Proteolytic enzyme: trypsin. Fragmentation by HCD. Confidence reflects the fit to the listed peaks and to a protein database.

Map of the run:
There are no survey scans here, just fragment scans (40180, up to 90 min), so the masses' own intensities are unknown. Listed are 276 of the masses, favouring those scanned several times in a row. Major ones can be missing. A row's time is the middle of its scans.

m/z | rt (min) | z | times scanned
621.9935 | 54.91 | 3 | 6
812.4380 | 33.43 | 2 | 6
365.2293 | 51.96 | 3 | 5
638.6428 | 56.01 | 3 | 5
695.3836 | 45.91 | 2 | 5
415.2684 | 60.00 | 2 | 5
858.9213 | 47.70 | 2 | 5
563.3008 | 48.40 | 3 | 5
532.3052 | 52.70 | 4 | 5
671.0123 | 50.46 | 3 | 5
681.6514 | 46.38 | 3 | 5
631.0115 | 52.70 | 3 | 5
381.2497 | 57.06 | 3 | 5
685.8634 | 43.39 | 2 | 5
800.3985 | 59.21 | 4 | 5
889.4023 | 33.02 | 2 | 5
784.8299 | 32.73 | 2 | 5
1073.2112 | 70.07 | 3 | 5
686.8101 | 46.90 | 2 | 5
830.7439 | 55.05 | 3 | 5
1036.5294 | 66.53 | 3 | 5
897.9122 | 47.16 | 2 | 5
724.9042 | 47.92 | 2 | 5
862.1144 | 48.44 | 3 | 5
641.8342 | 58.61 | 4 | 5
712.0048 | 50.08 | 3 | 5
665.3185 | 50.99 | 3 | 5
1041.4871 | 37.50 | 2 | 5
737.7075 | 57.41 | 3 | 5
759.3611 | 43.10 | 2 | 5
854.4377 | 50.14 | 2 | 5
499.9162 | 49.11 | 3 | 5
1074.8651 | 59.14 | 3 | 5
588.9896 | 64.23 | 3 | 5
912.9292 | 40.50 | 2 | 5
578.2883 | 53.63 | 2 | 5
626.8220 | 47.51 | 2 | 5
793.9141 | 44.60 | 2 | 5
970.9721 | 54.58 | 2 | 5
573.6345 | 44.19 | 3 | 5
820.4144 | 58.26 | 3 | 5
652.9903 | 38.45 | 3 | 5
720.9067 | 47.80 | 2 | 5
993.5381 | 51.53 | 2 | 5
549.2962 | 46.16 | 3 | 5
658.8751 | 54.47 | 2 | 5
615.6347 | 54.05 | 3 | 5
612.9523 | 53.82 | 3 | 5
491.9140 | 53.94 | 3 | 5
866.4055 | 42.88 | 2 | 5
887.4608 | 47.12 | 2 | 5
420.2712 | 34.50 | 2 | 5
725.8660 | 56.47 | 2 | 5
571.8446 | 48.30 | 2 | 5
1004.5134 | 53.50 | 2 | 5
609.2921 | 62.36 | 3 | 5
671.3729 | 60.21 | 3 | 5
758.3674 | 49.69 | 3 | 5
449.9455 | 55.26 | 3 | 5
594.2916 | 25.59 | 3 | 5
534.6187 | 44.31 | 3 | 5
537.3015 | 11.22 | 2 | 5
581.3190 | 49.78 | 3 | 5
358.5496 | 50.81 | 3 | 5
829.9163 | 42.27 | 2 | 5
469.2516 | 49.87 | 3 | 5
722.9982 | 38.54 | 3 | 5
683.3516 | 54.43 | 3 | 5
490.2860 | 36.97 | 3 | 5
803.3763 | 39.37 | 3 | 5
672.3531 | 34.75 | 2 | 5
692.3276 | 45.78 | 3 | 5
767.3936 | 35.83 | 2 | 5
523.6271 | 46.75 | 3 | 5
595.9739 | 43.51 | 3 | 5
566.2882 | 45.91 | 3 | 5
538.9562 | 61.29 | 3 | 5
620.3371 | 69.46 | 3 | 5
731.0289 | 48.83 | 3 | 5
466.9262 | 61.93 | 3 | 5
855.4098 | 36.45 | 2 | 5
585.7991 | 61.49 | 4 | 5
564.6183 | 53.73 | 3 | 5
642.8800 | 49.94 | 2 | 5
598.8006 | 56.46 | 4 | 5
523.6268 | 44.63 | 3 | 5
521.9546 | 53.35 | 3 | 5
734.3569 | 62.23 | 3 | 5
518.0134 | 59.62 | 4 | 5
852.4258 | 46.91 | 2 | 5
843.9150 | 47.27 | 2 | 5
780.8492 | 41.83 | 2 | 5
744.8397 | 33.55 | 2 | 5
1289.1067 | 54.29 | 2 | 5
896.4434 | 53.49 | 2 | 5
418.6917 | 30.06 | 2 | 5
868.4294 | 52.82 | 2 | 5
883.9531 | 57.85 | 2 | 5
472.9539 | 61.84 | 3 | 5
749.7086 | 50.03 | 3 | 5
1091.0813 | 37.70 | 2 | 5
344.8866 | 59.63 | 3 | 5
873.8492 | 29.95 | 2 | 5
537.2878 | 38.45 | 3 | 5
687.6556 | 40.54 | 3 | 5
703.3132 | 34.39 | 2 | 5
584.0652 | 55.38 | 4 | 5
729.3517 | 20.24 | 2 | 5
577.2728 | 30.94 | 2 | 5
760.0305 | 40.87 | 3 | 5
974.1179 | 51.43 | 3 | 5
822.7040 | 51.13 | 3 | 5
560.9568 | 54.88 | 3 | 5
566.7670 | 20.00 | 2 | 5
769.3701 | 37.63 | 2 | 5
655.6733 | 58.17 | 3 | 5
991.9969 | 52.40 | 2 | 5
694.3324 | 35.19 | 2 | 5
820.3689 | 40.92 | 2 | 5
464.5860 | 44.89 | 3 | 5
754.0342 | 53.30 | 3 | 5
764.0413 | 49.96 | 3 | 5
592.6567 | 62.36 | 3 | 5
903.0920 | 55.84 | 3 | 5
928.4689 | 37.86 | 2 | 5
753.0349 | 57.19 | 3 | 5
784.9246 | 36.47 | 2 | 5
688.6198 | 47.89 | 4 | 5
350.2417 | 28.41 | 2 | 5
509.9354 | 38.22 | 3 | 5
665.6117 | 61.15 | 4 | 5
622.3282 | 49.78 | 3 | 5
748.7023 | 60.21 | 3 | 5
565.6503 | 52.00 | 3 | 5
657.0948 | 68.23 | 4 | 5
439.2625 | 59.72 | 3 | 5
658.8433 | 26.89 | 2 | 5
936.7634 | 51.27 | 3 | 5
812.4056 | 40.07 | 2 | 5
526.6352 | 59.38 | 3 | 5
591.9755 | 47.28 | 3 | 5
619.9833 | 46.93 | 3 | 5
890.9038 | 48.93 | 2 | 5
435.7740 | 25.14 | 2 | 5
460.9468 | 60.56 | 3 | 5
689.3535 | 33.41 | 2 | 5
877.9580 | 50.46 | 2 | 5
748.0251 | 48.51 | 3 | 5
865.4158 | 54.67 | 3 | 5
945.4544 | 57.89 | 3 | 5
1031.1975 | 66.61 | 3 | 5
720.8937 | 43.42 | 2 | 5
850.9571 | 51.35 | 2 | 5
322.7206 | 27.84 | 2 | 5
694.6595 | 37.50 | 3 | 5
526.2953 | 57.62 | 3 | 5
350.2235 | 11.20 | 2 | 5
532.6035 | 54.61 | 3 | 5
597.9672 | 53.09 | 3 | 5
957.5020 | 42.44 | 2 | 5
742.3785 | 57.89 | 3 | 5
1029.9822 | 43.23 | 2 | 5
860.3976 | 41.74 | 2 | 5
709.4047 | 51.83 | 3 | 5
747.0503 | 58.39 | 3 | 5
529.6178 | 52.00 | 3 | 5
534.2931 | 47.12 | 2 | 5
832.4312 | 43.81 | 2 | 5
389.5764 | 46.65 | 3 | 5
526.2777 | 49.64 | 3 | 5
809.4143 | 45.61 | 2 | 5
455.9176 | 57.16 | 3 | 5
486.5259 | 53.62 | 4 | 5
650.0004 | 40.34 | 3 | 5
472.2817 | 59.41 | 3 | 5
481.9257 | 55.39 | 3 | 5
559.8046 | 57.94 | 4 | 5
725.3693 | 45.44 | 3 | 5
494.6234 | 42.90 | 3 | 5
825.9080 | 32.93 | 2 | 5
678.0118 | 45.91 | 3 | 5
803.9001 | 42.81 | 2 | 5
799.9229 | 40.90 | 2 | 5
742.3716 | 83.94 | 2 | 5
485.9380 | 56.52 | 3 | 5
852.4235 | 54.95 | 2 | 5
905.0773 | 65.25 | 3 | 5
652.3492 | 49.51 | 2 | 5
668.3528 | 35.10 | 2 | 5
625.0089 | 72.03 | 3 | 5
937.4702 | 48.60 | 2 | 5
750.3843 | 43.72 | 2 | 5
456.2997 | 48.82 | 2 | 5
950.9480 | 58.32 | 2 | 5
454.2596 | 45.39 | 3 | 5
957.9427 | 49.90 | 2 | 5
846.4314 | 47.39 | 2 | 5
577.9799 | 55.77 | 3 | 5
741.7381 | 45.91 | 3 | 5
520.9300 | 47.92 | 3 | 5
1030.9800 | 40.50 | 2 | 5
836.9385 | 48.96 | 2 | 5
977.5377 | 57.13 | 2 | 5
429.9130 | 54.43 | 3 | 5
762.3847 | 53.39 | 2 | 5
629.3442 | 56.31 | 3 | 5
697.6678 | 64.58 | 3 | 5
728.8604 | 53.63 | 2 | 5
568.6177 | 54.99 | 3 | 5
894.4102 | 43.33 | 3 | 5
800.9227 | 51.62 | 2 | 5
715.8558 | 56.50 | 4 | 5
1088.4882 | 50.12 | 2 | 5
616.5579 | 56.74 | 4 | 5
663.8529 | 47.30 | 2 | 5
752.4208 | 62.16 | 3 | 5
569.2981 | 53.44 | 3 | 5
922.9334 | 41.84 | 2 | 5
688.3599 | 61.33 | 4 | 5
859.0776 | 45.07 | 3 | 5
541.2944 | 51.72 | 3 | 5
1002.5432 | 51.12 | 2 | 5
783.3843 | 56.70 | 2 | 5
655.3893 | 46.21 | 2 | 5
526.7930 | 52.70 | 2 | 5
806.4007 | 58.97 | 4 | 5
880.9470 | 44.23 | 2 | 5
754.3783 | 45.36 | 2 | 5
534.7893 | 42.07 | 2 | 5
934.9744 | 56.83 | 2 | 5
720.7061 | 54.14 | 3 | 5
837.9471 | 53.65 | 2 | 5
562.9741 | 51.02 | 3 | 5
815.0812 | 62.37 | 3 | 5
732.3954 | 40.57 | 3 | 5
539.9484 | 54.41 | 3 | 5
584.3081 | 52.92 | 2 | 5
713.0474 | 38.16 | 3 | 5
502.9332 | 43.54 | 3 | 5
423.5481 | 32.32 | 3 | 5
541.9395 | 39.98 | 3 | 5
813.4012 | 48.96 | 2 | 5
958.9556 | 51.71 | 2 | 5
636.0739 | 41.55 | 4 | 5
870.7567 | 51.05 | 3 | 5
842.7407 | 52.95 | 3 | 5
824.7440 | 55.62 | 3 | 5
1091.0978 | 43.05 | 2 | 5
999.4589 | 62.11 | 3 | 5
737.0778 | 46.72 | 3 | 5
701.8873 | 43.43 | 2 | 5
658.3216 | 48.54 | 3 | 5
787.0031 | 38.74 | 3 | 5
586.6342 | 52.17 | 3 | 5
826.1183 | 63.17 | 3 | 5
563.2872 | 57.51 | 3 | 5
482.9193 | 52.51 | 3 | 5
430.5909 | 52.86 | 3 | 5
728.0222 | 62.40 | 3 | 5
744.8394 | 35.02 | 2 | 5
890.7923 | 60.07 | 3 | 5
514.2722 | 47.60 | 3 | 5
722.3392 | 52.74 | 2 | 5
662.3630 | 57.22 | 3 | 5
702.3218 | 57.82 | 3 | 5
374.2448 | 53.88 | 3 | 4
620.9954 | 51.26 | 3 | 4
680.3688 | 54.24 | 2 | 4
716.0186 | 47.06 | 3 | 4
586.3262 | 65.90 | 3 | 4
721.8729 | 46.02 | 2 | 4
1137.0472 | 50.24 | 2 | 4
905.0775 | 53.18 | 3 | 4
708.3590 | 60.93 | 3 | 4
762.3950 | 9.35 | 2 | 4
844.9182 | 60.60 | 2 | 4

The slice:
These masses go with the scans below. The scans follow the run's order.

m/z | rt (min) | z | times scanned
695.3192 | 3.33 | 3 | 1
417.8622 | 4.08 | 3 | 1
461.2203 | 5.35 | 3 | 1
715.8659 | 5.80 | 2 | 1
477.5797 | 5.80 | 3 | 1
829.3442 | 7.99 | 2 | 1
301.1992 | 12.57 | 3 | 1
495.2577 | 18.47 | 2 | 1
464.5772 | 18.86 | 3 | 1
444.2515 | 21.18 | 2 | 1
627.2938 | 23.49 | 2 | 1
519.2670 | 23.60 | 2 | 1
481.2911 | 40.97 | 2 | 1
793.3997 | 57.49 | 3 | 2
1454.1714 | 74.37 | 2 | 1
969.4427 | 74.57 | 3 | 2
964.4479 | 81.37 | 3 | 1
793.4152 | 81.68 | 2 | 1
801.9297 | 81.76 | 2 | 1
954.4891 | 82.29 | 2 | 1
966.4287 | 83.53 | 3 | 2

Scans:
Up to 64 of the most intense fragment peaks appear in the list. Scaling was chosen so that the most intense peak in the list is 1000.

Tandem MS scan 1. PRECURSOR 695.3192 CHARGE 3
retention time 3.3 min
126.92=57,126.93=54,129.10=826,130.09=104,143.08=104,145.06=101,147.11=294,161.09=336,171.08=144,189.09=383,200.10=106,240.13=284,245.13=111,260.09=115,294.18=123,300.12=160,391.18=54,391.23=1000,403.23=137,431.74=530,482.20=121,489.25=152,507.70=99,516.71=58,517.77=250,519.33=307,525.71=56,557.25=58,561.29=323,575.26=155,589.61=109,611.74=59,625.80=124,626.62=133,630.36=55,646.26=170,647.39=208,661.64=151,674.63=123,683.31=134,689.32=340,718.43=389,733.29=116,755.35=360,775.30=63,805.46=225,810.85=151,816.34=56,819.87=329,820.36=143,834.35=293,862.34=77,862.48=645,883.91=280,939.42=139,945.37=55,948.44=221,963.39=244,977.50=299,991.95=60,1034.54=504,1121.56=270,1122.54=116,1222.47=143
Candidate sequences:
1) TSEKEGSDESGDGSAQKPFK - 99%
Interpreted peaks: [(129.10, "y1-H2O"), (130.09, "y1-NH3"), (145.06, "int GS"), (147.11, "y1"), (161.09, "a2"), (171.08, "b2-H2O"), (189.09, "b2"), (200.10, "int AQ"), (245.13, "int PF"), (260.09, "int GSD"), (294.18, "y2"), (300.12, "b3-H2O"), (391.23, "y3"), (403.23, "y7++"), (431.74, "y8++"), (482.20, "b9++"), (489.25, "y9++"), (516.71, "b10-H2O++"), (517.77, "y10++"), (519.33, "y4"), (525.71, "b10++"), (557.25, "b5-H2O"), (561.29, "y11++"), (575.26, "b5"), (589.61, "y17+++"), (611.74, "b12++"), (625.80, "y12++"), (630.36, "y5-NH3"), (647.39, "y5"), (661.64, "y19+++"), (683.31, "y13++"), (689.32, "parent-H2O+++"), (718.43, "y6"), (755.35, "y15++"), (805.46, "y7"), (810.85, "y16-H2O++"), (816.34, "b8-H2O"), (819.87, "y16++"), (834.35, "b8"), (862.48, "y8"), (883.91, "y17++"), (939.42, "y18-H2O++"), (945.37, "b9-H2O"), (948.44, "y18++"), (963.39, "b9"), (977.50, "y9"), (991.95, "y19++"), (1034.54, "y10"), (1121.56, "y11"), (1222.47, "b12")]

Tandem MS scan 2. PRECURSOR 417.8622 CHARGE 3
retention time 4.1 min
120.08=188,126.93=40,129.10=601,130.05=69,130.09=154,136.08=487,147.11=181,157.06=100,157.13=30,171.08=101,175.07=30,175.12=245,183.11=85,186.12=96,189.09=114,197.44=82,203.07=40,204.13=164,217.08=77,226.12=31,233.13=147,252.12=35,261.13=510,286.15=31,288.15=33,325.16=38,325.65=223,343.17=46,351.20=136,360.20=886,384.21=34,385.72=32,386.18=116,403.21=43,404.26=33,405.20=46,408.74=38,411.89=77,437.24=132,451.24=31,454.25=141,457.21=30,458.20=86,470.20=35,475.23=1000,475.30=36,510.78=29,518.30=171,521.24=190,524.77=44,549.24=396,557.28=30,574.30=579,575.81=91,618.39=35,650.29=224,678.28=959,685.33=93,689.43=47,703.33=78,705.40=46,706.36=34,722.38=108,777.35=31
Candidate sequences:
1) GRDGYEVDGQR - 99%
Interpreted peaks: [(136.08, "imm. Y"), (175.12, "y1"), (286.15, "y2-NH3"), (343.17, "y3-NH3"), (360.20, "y3"), (386.18, "b4"), (457.21, "y4-H2O"), (458.20, "y4-NH3"), (475.23, "y4"), (549.24, "b5"), (557.28, "y5-NH3"), (574.30, "y5"), (650.29, "a6"), (678.28, "b6"), (685.33, "y6-H2O"), (703.33, "y6"), (777.35, "b7")]

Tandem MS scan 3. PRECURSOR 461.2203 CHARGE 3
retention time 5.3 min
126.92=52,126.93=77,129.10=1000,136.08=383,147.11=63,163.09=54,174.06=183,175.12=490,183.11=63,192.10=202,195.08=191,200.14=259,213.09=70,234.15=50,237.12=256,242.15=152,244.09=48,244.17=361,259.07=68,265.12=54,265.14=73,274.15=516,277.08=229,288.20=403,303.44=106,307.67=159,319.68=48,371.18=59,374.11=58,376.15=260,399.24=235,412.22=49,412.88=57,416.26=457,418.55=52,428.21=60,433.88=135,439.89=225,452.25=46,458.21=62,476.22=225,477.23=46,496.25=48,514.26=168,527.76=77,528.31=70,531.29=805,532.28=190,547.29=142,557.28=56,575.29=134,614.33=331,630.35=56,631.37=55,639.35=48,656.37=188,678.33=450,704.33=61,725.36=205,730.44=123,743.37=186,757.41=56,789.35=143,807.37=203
Candidate sequences:
1) AKM[+15.9949]EVEM[+15.9949]DQIR - 99%
Interpreted peaks: [(175.12, "y1"), (183.11, "b2-NH3"), (200.14, "b2"), (288.20, "y2"), (376.15, "int M[+15.9949]EV"), (399.24, "y3-NH3"), (412.22, "b4-CH4SO"), (416.26, "y3"), (439.89, "parent-CH4SO+++"), (458.21, "b4-H2O"), (476.22, "b4"), (514.26, "y4-NH3"), (531.29, "y4"), (547.29, "a5"), (557.28, "b5-H2O"), (575.29, "b5"), (614.33, "y5-CH4SO"), (678.33, "y5"), (704.33, "b6"), (743.37, "y6-CH4SO"), (789.35, "y6-H2O"), (807.37, "y6")]

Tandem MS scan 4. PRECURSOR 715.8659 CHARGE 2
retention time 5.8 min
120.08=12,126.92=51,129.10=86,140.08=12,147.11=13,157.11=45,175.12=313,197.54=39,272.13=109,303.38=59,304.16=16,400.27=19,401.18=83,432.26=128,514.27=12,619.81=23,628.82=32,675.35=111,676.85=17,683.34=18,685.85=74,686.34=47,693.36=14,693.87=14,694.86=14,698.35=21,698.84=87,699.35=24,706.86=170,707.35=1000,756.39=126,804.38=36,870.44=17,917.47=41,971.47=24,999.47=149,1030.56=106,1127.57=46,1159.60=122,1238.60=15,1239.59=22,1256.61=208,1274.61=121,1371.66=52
Candidate sequences:
1) RDELLENEKER - 99%
Interpreted peaks: [(157.11, "y1-H2O"), (175.12, "y1"), (272.13, "b2"), (304.16, "y2"), (401.18, "b3"), (432.26, "y3"), (514.27, "b4"), (619.81, "b10-H2O++"), (628.82, "b10++"), (675.35, "y5"), (706.86, "parent-H2O++"), (707.35, "parent-NH3++"), (756.39, "b6"), (804.38, "y6"), (870.44, "b7"), (917.47, "y7"), (971.47, "a8"), (999.47, "b8"), (1030.56, "y8"), (1127.57, "b9"), (1159.60, "y9"), (1238.60, "b10-H2O"), (1239.59, "b10-NH3"), (1256.61, "b10"), (1274.61, "y10")]

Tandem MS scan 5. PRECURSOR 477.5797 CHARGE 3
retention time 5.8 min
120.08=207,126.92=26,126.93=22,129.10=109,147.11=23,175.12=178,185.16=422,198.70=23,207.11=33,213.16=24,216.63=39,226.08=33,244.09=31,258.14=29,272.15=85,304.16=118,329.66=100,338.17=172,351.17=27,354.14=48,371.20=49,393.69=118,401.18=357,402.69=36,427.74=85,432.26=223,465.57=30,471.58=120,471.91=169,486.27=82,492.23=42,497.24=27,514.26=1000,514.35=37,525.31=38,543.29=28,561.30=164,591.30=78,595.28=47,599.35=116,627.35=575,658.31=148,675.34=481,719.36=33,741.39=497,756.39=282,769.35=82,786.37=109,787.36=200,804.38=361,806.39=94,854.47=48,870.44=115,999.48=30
Same neutral mass as scan 4, in a different charge state and at about the same time. The peaks in common include scan 4's b6, b7, b8, y1, y2, y3, y5 and y6.
Candidate sequences:
1) RDELLENEKER - 99%
Interpreted peaks: [(175.12, "y1"), (216.63, "y3++"), (226.08, "int EN-H2O"), (244.09, "int EN"), (258.14, "int EK"), (272.15, "y4-H2O++"), (304.16, "y2"), (329.66, "y5-NH3++"), (338.17, "y5++"), (393.69, "y6-H2O++"), (401.18, "b3"), (402.69, "y6++"), (432.26, "y3"), (471.58, "parent-H2O+++"), (471.91, "parent-NH3+++"), (486.27, "a4"), (497.24, "b4-NH3"), (514.26, "b4"), (543.29, "y4-H2O"), (561.30, "y4"), (599.35, "a5"), (627.35, "b5"), (658.31, "y5-NH3"), (675.34, "y5"), (756.39, "b6"), (786.37, "y6-H2O"), (787.36, "y6-NH3"), (804.38, "y6"), (870.44, "b7"), (999.48, "b8")]

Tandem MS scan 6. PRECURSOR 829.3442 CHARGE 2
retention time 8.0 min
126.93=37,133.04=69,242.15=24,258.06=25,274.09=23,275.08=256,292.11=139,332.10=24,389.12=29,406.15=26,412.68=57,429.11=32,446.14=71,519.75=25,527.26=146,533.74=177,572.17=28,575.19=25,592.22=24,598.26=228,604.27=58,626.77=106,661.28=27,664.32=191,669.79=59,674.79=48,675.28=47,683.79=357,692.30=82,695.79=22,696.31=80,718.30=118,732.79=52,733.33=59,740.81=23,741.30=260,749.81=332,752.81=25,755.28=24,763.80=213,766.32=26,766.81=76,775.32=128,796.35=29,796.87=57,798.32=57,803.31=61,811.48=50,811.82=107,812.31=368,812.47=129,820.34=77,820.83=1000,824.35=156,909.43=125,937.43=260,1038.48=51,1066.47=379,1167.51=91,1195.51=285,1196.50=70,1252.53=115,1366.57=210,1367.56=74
Candidate sequences: no peptide assigned

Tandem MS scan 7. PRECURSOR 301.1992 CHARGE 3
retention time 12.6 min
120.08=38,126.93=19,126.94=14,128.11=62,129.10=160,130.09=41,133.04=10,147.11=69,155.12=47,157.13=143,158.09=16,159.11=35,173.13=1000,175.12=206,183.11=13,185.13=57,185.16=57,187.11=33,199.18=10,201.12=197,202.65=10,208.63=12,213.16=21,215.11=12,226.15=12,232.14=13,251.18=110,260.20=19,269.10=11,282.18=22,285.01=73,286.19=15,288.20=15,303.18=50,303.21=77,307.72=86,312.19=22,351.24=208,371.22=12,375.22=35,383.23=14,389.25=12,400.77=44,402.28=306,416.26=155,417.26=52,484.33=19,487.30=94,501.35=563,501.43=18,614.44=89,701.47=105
Candidate sequences:
1) TVSLVVKR - 99%
Interpreted peaks: [(158.09, "y1-NH3"), (159.11, "int VS-CO"), (173.13, "a2"), (175.12, "y1"), (183.11, "b2-H2O"), (185.16, "int LV-CO"), (187.11, "int VS"), (201.12, "b2"), (213.16, "int LV"), (251.18, "y4++"), (286.19, "y2-NH3"), (303.21, "y2"), (307.72, "y5++"), (351.24, "y6++"), (383.23, "b4-H2O"), (400.77, "y7++"), (402.28, "y3"), (484.33, "y4-NH3"), (501.35, "y4"), (614.44, "y5"), (701.47, "y6")]

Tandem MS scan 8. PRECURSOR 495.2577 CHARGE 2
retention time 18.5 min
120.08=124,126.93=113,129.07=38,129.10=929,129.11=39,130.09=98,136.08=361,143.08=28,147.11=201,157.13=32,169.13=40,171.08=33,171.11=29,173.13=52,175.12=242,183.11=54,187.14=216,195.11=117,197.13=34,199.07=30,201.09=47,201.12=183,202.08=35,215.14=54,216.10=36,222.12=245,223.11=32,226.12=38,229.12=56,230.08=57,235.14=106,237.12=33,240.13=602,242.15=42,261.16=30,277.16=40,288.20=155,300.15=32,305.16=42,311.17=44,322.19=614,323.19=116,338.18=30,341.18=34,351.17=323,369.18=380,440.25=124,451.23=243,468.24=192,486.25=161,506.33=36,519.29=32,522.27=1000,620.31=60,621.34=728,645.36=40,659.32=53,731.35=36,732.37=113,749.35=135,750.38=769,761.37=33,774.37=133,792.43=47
Candidate sequences:
1) [-17.0265]-QKEVAEFR - 99%
Interpreted peaks: [(120.08, "imm. F"), (129.11, "imm. R"), (171.11, "int VA"), (175.12, "y1"), (201.09, "int AE"), (201.12, "int EV-CO"), (222.12, "b2-H2O"), (223.11, "b2-NH3"), (229.12, "int EV"), (240.13, "b2"), (300.15, "int EVA"), (305.16, "y2-NH3"), (311.17, "y5++"), (322.19, "y2"), (341.18, "a3"), (351.17, "b3-H2O"), (369.18, "b3"), (440.25, "a4"), (451.23, "y3"), (468.24, "b4"), (486.25, "parent-H2O++"), (522.27, "y4"), (621.34, "y5"), (732.37, "y6-H2O"), (750.38, "y6")]

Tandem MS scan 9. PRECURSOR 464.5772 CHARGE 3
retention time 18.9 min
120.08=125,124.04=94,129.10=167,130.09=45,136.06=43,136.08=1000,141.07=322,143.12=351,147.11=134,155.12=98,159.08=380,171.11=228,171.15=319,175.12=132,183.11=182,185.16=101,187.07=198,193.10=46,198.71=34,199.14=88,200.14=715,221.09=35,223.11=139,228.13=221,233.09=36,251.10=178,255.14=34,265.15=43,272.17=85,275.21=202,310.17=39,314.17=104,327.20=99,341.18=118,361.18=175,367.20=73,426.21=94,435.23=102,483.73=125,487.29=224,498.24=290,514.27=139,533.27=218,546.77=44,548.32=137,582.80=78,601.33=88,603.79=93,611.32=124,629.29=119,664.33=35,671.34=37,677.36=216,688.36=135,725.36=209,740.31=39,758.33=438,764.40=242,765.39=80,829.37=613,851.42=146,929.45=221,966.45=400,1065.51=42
Candidate sequences:
1) NLVVDYSNPDKK - 99%
Interpreted peaks: [(129.10, "y1-H2O"), (130.09, "y1-NH3"), (136.08, "imm. Y"), (147.11, "y1"), (200.14, "a2"), (228.13, "b2"), (275.21, "y2"), (310.17, "b3-NH3"), (314.17, "int VVD"), (327.20, "b3"), (341.18, "int PDK"), (426.21, "y7++"), (483.73, "y8++"), (487.29, "y4"), (533.27, "y9++"), (582.80, "y10++"), (601.33, "y5"), (671.34, "y6-NH3"), (688.36, "y6"), (851.42, "y7"), (966.45, "y8"), (1065.51, "y9")]
Further peaks fit a co-eluting peptide: GEGGYGFNLHGER, charge 3, m/z 464.88; its peaks: y1 175.12, b2 187.07, y3 361.18, y4 498.24, y5 611.32, y6 725.36, y8 929.45

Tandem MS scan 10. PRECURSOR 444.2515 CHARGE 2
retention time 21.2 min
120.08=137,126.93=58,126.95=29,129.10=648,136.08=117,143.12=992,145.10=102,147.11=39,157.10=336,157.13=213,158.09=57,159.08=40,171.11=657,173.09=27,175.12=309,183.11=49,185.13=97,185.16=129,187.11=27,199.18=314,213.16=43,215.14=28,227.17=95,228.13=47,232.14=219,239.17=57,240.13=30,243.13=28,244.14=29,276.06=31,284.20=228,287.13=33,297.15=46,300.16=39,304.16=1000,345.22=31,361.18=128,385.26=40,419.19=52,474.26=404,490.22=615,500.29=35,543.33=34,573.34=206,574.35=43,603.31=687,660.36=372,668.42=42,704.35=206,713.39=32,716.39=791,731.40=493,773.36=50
Candidate sequences:
1) GVASVIEGR - 99%
Interpreted peaks: [(129.10, "a2"), (157.10, "b2"), (158.09, "y1-NH3"), (175.12, "y1"), (228.13, "b3"), (232.14, "y2"), (297.15, "b4-H2O"), (300.16, "int IEG"), (361.18, "y3"), (474.26, "y4"), (573.34, "y5"), (660.36, "y6"), (731.40, "y7")]

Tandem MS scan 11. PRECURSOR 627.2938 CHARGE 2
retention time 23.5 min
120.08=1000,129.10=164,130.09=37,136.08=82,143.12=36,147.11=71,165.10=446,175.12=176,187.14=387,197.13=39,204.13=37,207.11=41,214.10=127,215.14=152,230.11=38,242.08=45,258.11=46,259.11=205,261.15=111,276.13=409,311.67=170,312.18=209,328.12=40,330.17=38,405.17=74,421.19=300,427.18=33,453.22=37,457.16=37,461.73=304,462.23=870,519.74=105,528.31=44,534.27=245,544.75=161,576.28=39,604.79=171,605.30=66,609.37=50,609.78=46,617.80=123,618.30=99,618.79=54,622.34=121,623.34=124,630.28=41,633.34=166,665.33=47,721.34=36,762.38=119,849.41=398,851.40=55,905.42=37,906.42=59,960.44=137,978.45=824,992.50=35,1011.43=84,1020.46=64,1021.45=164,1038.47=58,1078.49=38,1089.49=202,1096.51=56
Candidate sequences:
1) FQESEVLC[+57.0215]GGK - 99%
Interpreted peaks: [(120.08, "imm. F"), (129.10, "y1-H2O"), (130.09, "y1-NH3"), (147.11, "y1"), (204.13, "y2"), (230.11, "int QE-CO"), (258.11, "int QE"), (259.11, "b2-NH3"), (261.15, "y3"), (276.13, "b2"), (405.17, "b3"), (421.19, "y4"), (534.27, "y5"), (544.75, "y10-H2O++"), (633.34, "y6"), (762.38, "y7"), (849.41, "y8"), (960.44, "y9-H2O"), (978.45, "y9")]

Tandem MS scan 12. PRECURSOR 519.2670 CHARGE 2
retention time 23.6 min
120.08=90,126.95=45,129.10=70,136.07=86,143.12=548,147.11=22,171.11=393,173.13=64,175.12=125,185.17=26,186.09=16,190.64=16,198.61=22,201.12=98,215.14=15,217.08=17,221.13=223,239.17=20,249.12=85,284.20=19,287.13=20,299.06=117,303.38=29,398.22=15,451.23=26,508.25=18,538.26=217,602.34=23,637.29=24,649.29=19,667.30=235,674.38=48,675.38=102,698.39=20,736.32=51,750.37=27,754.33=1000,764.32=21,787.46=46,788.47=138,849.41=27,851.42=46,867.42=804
Candidate sequences:
1) AVISESFER - 99%
Interpreted peaks: [(120.08, "imm. F"), (143.12, "a2"), (171.11, "b2"), (173.13, "int IS-CO"), (175.12, "y1"), (201.12, "int IS"), (217.08, "int SE"), (284.20, "b3"), (287.13, "y2-NH3"), (451.23, "y3"), (538.26, "y4"), (649.29, "y5-H2O"), (667.30, "y5"), (736.32, "y6-H2O"), (754.33, "y6"), (849.41, "y7-H2O"), (867.42, "y7")]

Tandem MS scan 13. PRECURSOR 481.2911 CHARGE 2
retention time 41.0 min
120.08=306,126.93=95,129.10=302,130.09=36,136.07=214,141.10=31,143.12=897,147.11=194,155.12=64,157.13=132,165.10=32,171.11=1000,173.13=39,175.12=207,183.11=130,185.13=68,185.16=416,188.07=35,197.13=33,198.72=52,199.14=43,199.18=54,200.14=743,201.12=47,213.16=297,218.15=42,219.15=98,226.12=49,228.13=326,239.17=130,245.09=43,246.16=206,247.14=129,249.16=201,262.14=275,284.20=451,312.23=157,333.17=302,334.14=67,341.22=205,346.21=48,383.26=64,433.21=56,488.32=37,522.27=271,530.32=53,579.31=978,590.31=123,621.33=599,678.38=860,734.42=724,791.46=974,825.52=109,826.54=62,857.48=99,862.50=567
Candidate sequences:
1) VALVVFADK - 99%
Interpreted peaks: [(120.08, "imm. F"), (129.10, "y1-H2O"), (130.09, "y1-NH3"), (143.12, "a2"), (147.11, "y1"), (157.13, "int AL-CO"), (171.11, "b2"), (185.13, "int AL"), (185.16, "int LV-CO"), (199.14, "int VV"), (213.16, "int LV"), (219.15, "int VF-CO"), (247.14, "int VF"), (262.14, "y2"), (284.20, "b3"), (312.23, "int LVV"), (333.17, "y3"), (334.14, "int FAD"), (346.21, "int VVF"), (383.26, "b4"), (433.21, "int VFAD"), (579.31, "y5"), (678.38, "y6"), (791.46, "y7"), (862.50, "y8")]

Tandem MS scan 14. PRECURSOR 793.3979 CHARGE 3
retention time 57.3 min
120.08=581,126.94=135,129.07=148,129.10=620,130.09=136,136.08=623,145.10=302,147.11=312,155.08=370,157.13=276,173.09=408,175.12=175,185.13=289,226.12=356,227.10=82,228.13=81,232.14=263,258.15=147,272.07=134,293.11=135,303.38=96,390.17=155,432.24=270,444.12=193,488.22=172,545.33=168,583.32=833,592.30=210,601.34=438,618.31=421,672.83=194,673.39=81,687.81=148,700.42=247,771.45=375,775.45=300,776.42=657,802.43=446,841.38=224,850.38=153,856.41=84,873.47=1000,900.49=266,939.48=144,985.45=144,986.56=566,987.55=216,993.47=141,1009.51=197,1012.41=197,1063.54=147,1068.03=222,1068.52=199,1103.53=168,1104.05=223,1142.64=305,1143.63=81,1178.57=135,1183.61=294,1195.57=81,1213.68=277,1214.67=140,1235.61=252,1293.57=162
Candidate sequences:
1) ATATDDTM[+15.9949]DKVAGVIAEQLGVEK - 99%
Interpreted peaks: [(129.10, "y1-H2O"), (130.09, "y1-NH3"), (145.10, "a2"), (147.11, "y1"), (155.08, "b2-H2O"), (173.09, "b2"), (226.12, "b3-H2O"), (228.13, "int VAG"), (258.15, "y2-H2O"), (432.24, "y4"), (545.33, "y5"), (673.39, "y6"), (687.81, "b14-H2O++"), (802.43, "y7"), (873.47, "y8"), (986.56, "y9"), (993.47, "b20-H2O++"), (1068.03, "y20++"), (1142.64, "y11"), (1213.68, "y12"), (1293.57, "b13")]

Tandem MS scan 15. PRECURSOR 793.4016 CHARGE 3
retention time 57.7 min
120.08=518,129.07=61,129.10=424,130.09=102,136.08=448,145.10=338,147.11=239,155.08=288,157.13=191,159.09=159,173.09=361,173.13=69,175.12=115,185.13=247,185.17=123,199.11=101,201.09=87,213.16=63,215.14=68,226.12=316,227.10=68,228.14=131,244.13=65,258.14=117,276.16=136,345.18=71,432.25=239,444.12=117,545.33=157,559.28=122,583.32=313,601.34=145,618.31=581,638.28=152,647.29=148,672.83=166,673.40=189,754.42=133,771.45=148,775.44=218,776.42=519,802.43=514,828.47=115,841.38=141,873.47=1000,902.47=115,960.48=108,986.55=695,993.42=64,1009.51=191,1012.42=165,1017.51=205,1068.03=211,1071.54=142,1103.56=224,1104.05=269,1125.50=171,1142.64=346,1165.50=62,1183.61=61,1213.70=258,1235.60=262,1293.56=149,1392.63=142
The same precursor as scan 14 and at about the same time. Recurring here: that scan's y5, y6, y7, y8, y9, y11, y12 and y20++.
Candidate sequences:
1) ATATDDTM[+15.9949]DKVAGVIAEQLGVEK - 99%
Interpreted peaks: [(129.07, "int AG"), (129.10, "y1-H2O"), (130.09, "y1-NH3"), (145.10, "a2"), (147.11, "y1"), (155.08, "b2-H2O"), (157.13, "int IA-CO"), (173.09, "b2"), (185.13, "int IA"), (185.17, "int VI-CO"), (201.09, "int AE"), (213.16, "int VI"), (226.12, "b3-H2O"), (228.14, "int VAG"), (244.13, "b3"), (258.14, "y2-H2O"), (276.16, "y2"), (345.18, "b4"), (432.25, "y4"), (545.33, "y5"), (638.28, "b13-H2O++"), (647.29, "b13++"), (673.40, "y6"), (802.43, "y7"), (873.47, "y8"), (902.47, "y17++"), (986.55, "y9"), (1017.51, "y19++"), (1068.03, "y20++"), (1071.54, "y21-CH4SO++"), (1103.56, "y21++"), (1142.64, "y11"), (1165.50, "b11"), (1213.70, "y12"), (1293.56, "b13"), (1392.63, "b14")]

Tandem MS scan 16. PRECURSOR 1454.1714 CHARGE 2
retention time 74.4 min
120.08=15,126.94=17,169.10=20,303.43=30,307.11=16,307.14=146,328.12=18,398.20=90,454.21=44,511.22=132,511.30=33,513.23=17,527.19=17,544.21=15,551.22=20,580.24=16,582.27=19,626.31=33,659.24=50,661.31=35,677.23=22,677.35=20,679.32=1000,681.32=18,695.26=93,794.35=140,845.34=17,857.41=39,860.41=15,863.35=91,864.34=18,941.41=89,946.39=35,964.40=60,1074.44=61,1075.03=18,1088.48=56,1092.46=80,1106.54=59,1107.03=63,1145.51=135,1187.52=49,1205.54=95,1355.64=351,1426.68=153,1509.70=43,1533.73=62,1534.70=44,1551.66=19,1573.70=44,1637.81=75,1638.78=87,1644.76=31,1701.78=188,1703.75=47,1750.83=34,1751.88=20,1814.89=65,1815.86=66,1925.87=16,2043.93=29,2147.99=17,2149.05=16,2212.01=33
Candidate sequences:
1) GGGSSSFDPATQIGAM[+15.9949]APLGFFDPAGFC[+57.0215]K at M+1 - 90%
Interpreted peaks: [(120.08, "imm. F"), (169.10, "int PA"), (307.14, "y2"), (328.12, "b5-H2O"), (398.20, "int PATQ"), (454.21, "y3"), (580.24, "b7"), (582.27, "y5"), (679.32, "y6"), (695.26, "b8"), (794.35, "y7"), (845.34, "b10-H2O"), (863.35, "b10"), (941.41, "y8"), (946.39, "b11-H2O"), (964.40, "b11"), (1074.44, "b12-H2O"), (1088.48, "y9"), (1092.46, "b12"), (1106.54, "y21++"), (1145.51, "y10"), (1187.52, "b13-H2O"), (1205.54, "b13"), (1355.64, "y12"), (1426.68, "y13"), (1551.66, "b17"), (1573.70, "y14"), (1644.76, "y15"), (1701.78, "y16"), (1814.89, "y17"), (1925.87, "y18-NH3"), (2043.93, "y19"), (2212.01, "y21")]

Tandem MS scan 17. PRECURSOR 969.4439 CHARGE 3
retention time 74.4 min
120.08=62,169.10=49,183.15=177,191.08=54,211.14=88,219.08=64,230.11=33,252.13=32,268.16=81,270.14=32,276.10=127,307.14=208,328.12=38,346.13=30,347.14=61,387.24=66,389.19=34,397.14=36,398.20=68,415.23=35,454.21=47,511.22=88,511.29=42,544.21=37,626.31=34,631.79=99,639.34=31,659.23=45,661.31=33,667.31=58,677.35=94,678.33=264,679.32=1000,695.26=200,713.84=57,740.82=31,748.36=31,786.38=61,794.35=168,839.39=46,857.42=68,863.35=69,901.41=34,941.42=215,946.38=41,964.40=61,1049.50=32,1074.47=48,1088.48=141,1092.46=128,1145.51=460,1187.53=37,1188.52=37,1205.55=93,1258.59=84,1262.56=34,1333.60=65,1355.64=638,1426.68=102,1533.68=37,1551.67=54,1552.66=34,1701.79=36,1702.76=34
Candidate sequences:
1) GGGSSSFDPATQIGAM[+15.9949]APLGFFDPAGFC[+57.0215]K - 99%
Interpreted peaks: [(120.08, "imm. F"), (169.10, "int PA"), (183.15, "int PL-CO"), (191.08, "int AM[+15.9949]-CO"), (211.14, "int PL"), (219.08, "int AM[+15.9949]"), (230.11, "int TQ"), (252.13, "int PAT-H2O"), (268.16, "int PLG"), (270.14, "int PAT"), (276.10, "int GAM[+15.9949]"), (307.14, "y2"), (328.12, "b5-H2O"), (346.13, "b5"), (347.14, "int GAM[+15.9949]A"), (389.19, "int IGAM[+15.9949]"), (398.20, "int PATQ"), (415.23, "int PLGF"), (454.21, "y3"), (678.33, "y12++"), (679.32, "y6"), (695.26, "b8"), (713.84, "y13++"), (794.35, "y7"), (863.35, "b10"), (941.42, "y8"), (946.38, "b11-H2O"), (964.40, "b11"), (1049.50, "y20-NH3++"), (1088.48, "y9"), (1092.46, "b12"), (1145.51, "y10"), (1187.53, "b13-H2O"), (1188.52, "b13-NH3"), (1205.55, "b13"), (1258.59, "y11"), (1262.56, "b14"), (1333.60, "b15"), (1355.64, "y12"), (1426.68, "y13"), (1551.67, "b17"), (1701.79, "y16")]

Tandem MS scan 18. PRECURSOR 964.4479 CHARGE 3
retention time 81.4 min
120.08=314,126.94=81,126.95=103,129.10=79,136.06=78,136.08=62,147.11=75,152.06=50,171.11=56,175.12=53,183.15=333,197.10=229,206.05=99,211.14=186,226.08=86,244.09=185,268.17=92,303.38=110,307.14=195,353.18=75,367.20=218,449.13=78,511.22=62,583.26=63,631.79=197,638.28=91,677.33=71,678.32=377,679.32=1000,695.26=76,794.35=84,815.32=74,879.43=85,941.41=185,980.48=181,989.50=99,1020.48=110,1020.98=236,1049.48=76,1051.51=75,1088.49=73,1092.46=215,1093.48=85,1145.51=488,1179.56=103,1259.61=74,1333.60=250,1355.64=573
Candidate sequences:
1) GGGSSSFDPATQIGAMAPLGFFDPAGFC[+57.0215]K at M+1 - 90%
Interpreted peaks: [(120.08, "imm. F"), (129.10, "y1-H2O"), (147.11, "y1"), (171.11, "int IG"), (183.15, "int PL-CO"), (211.14, "int PL"), (268.17, "int PLG"), (307.14, "y2"), (677.33, "int PLGFFD"), (678.32, "y12++"), (679.32, "y6"), (695.26, "b8"), (794.35, "y7"), (941.41, "y8"), (1088.49, "y9"), (1092.46, "b12"), (1145.51, "y10"), (1333.60, "b15"), (1355.64, "y12")]

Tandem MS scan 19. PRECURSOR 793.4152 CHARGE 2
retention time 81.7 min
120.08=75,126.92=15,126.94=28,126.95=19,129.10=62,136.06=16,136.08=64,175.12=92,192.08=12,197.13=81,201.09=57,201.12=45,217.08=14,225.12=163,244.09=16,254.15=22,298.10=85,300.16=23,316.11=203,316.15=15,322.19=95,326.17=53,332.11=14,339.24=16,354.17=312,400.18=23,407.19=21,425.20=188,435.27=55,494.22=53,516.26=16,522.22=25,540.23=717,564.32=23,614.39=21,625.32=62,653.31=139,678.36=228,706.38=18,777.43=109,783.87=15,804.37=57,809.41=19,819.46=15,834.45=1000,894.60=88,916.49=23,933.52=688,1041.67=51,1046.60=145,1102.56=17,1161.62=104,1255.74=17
Candidate sequences:
1) [-17.0265]-QLEADIVGVNEIFR - 99%
Interpreted peaks: [(120.08, "imm. F"), (175.12, "y1"), (197.13, "a2"), (201.09, "int EA"), (225.12, "b2"), (244.09, "int NE"), (298.10, "int EAD-H2O"), (300.16, "int ADI"), (316.11, "int EAD"), (322.19, "y2"), (326.17, "a3"), (354.17, "b3"), (400.18, "int GVNE"), (407.19, "b4-H2O"), (425.20, "b4"), (435.27, "y3"), (522.22, "b5-H2O"), (540.23, "b5"), (564.32, "y4"), (625.32, "a6"), (653.31, "b6"), (678.36, "y5"), (777.43, "y6"), (809.41, "b8"), (834.45, "y7"), (916.49, "y8-NH3"), (933.52, "y8"), (1046.60, "y9"), (1161.62, "y10")]

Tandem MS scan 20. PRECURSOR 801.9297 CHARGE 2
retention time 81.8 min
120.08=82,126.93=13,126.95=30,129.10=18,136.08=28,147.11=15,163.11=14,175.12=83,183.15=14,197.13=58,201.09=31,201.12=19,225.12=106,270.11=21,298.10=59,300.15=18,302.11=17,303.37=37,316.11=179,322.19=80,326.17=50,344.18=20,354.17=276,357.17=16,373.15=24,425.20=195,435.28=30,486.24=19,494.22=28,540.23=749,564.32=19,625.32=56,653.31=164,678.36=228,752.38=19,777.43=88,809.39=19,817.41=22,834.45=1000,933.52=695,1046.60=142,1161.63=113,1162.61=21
Compared with scan 19, the neutral mass is about 17.03 Da heavier. Recurring here: that scan's y3, y4, y5, y6, y7, y8, y9 and y10.
Candidate sequences:
1) QLEADIVGVNEIFR - 99%
Interpreted peaks: [(120.08, "imm. F"), (175.12, "y1"), (201.09, "int EA"), (225.12, "b2-NH3"), (298.10, "int EAD-H2O"), (300.15, "int ADI"), (316.11, "int EAD"), (322.19, "y2"), (354.17, "b3-NH3"), (425.20, "b4-NH3"), (435.28, "y3"), (540.23, "b5-NH3"), (564.32, "y4"), (653.31, "b6-NH3"), (678.36, "y5"), (752.38, "b7-NH3"), (777.43, "y6"), (809.39, "b8-NH3"), (817.41, "y7-NH3"), (834.45, "y7"), (933.52, "y8"), (1046.60, "y9"), (1161.63, "y10")]

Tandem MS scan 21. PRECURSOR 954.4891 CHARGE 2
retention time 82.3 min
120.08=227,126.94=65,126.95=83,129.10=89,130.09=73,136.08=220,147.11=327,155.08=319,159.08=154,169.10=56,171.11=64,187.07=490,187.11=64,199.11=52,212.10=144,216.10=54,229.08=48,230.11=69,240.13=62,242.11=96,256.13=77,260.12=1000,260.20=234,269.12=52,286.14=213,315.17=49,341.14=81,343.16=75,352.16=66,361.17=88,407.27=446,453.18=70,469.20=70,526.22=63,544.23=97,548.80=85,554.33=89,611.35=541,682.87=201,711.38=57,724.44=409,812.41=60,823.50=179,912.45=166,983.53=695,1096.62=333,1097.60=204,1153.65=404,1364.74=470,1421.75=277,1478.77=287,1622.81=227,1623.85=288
Candidate sequences:
1) DAVGSGGPNGLC[+57.0215]VLGFFLK - 99%
Interpreted peaks: [(120.08, "imm. F"), (129.10, "y1-H2O"), (130.09, "y1-NH3"), (147.11, "y1"), (155.08, "int GP"), (159.08, "a2"), (171.11, "int AV"), (187.07, "b2"), (212.10, "int PN"), (260.20, "y2"), (269.12, "int GPN"), (286.14, "b3"), (315.17, "a4"), (343.16, "b4"), (352.16, "int GFF"), (407.27, "y3"), (469.20, "b6-H2O"), (526.22, "b7-H2O"), (544.23, "b7"), (554.33, "y4"), (611.35, "y5"), (682.87, "y12++"), (711.38, "y13++"), (724.44, "y6"), (823.50, "y7"), (983.53, "y8"), (1096.62, "y9"), (1153.65, "y10"), (1364.74, "y12"), (1421.75, "y13"), (1478.77, "y14"), (1622.81, "y16")]

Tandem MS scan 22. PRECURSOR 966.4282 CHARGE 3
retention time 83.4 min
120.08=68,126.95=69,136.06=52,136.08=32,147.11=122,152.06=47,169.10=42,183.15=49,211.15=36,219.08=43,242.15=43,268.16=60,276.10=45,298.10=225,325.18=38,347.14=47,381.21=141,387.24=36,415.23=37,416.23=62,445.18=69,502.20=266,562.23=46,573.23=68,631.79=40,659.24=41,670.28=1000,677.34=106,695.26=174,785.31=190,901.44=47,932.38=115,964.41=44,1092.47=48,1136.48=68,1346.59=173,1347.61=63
Candidate sequences:
1) GGGSSSFDPATQIGAM[+15.9949]APLGFFDPAGFC[+47.9847]K - 40%
Interpreted peaks: [(120.08, "imm. F"), (147.11, "y1"), (169.10, "int PA"), (183.15, "int PL-CO"), (211.15, "int PL"), (219.08, "int AM[+15.9949]"), (242.15, "int QI"), (268.16, "int PLG"), (276.10, "int GAM[+15.9949]"), (298.10, "y2"), (347.14, "int GAM[+15.9949]A"), (415.23, "int PLGF"), (445.18, "y3"), (502.20, "y4"), (562.23, "b7-H2O"), (573.23, "y5"), (670.28, "y6"), (695.26, "b8"), (785.31, "y7"), (932.38, "y8"), (964.41, "b11"), (1092.47, "b12"), (1136.48, "y10"), (1346.59, "y12")]

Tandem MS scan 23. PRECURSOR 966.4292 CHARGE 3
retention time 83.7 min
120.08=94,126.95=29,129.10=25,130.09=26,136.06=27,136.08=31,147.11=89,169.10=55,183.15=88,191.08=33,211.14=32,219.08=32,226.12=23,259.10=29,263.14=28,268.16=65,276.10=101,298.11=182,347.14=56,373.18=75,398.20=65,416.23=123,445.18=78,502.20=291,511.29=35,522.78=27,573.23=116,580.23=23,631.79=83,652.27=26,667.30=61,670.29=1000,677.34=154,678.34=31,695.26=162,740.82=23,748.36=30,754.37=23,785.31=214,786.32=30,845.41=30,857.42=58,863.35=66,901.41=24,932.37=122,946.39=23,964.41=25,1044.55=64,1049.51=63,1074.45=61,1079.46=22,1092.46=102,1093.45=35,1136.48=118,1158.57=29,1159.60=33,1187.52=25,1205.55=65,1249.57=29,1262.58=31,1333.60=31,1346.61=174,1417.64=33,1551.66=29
Compared with scan 17, this peptide measures about 9.04 Da lighter. Recurring here: that scan's b8, b10, b11, b12, b13, b14, b15 and b17. Shifted by that mass: scan 17's y2 to 298.11, y3 to 445.18, y6 to 670.29, y7 to 785.31, y8 to 932.37.
Candidate sequences:
1) GGGSSSFDPATQIGAM[+15.9949]APLGFFDPAGFC[+47.9847]K - 90%
Interpreted peaks: [(120.08, "imm. F"), (129.10, "y1-H2O"), (130.09, "y1-NH3"), (147.11, "y1"), (169.10, "int PA"), (183.15, "int PL-CO"), (191.08, "int AM[+15.9949]-CO"), (211.14, "int PL"), (219.08, "int AM[+15.9949]"), (226.12, "int PAG"), (259.10, "b4"), (268.16, "int PLG"), (276.10, "int GAM[+15.9949]"), (298.11, "y2"), (347.14, "int GAM[+15.9949]A"), (373.18, "int PAGF"), (398.20, "int PATQ"), (445.18, "y3"), (502.20, "y4"), (511.29, "int PATQI"), (573.23, "y5"), (580.23, "b7"), (670.29, "y6"), (695.26, "b8"), (785.31, "y7"), (863.35, "b10"), (932.37, "y8"), (946.39, "b11-H2O"), (964.41, "b11"), (1074.45, "b12-H2O"), (1079.46, "y9"), (1092.46, "b12"), (1136.48, "y10"), (1187.52, "b13-H2O"), (1205.55, "b13"), (1249.57, "y11"), (1262.58, "b14"), (1333.60, "b15"), (1346.61, "y12"), (1417.64, "y13"), (1551.66, "b17")]

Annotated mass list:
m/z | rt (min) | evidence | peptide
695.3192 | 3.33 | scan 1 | TSEKEGSDESGDGSAQKPFK
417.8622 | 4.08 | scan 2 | GRDGYEVDGQR
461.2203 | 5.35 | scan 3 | AKM[+15.9949]EVEM[+15.9949]DQIR
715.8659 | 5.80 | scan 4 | RDELLENEKER
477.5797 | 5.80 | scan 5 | RDELLENEKER
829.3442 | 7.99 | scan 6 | unlabelled
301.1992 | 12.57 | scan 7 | TVSLVVKR
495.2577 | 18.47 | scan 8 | [-17.0265]-QKEVAEFR
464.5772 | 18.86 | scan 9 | NLVVDYSNPDKK
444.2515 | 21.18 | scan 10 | GVASVIEGR
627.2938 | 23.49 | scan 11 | FQESEVLC[+57.0215]GGK
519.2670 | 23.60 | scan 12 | AVISESFER
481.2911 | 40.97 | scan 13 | VALVVFADK
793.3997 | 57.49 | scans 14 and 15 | ATATDDTM[+15.9949]DKVAGVIAEQLGVEK
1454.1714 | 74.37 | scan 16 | GGGSSSFDPATQIGAM[+15.9949]APLGFFDPAGFC[+57.0215]K at M+1
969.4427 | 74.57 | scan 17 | GGGSSSFDPATQIGAM[+15.9949]APLGFFDPAGFC[+57.0215]K
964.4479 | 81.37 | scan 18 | GGGSSSFDPATQIGAMAPLGFFDPAGFC[+57.0215]K at M+1
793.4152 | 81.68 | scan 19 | [-17.0265]-QLEADIVGVNEIFR
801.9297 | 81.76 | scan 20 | QLEADIVGVNEIFR
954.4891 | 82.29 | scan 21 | DAVGSGGPNGLC[+57.0215]VLGFFLK
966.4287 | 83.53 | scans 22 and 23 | GGGSSSFDPATQIGAM[+15.9949]APLGFFDPAGFC[+47.9847]K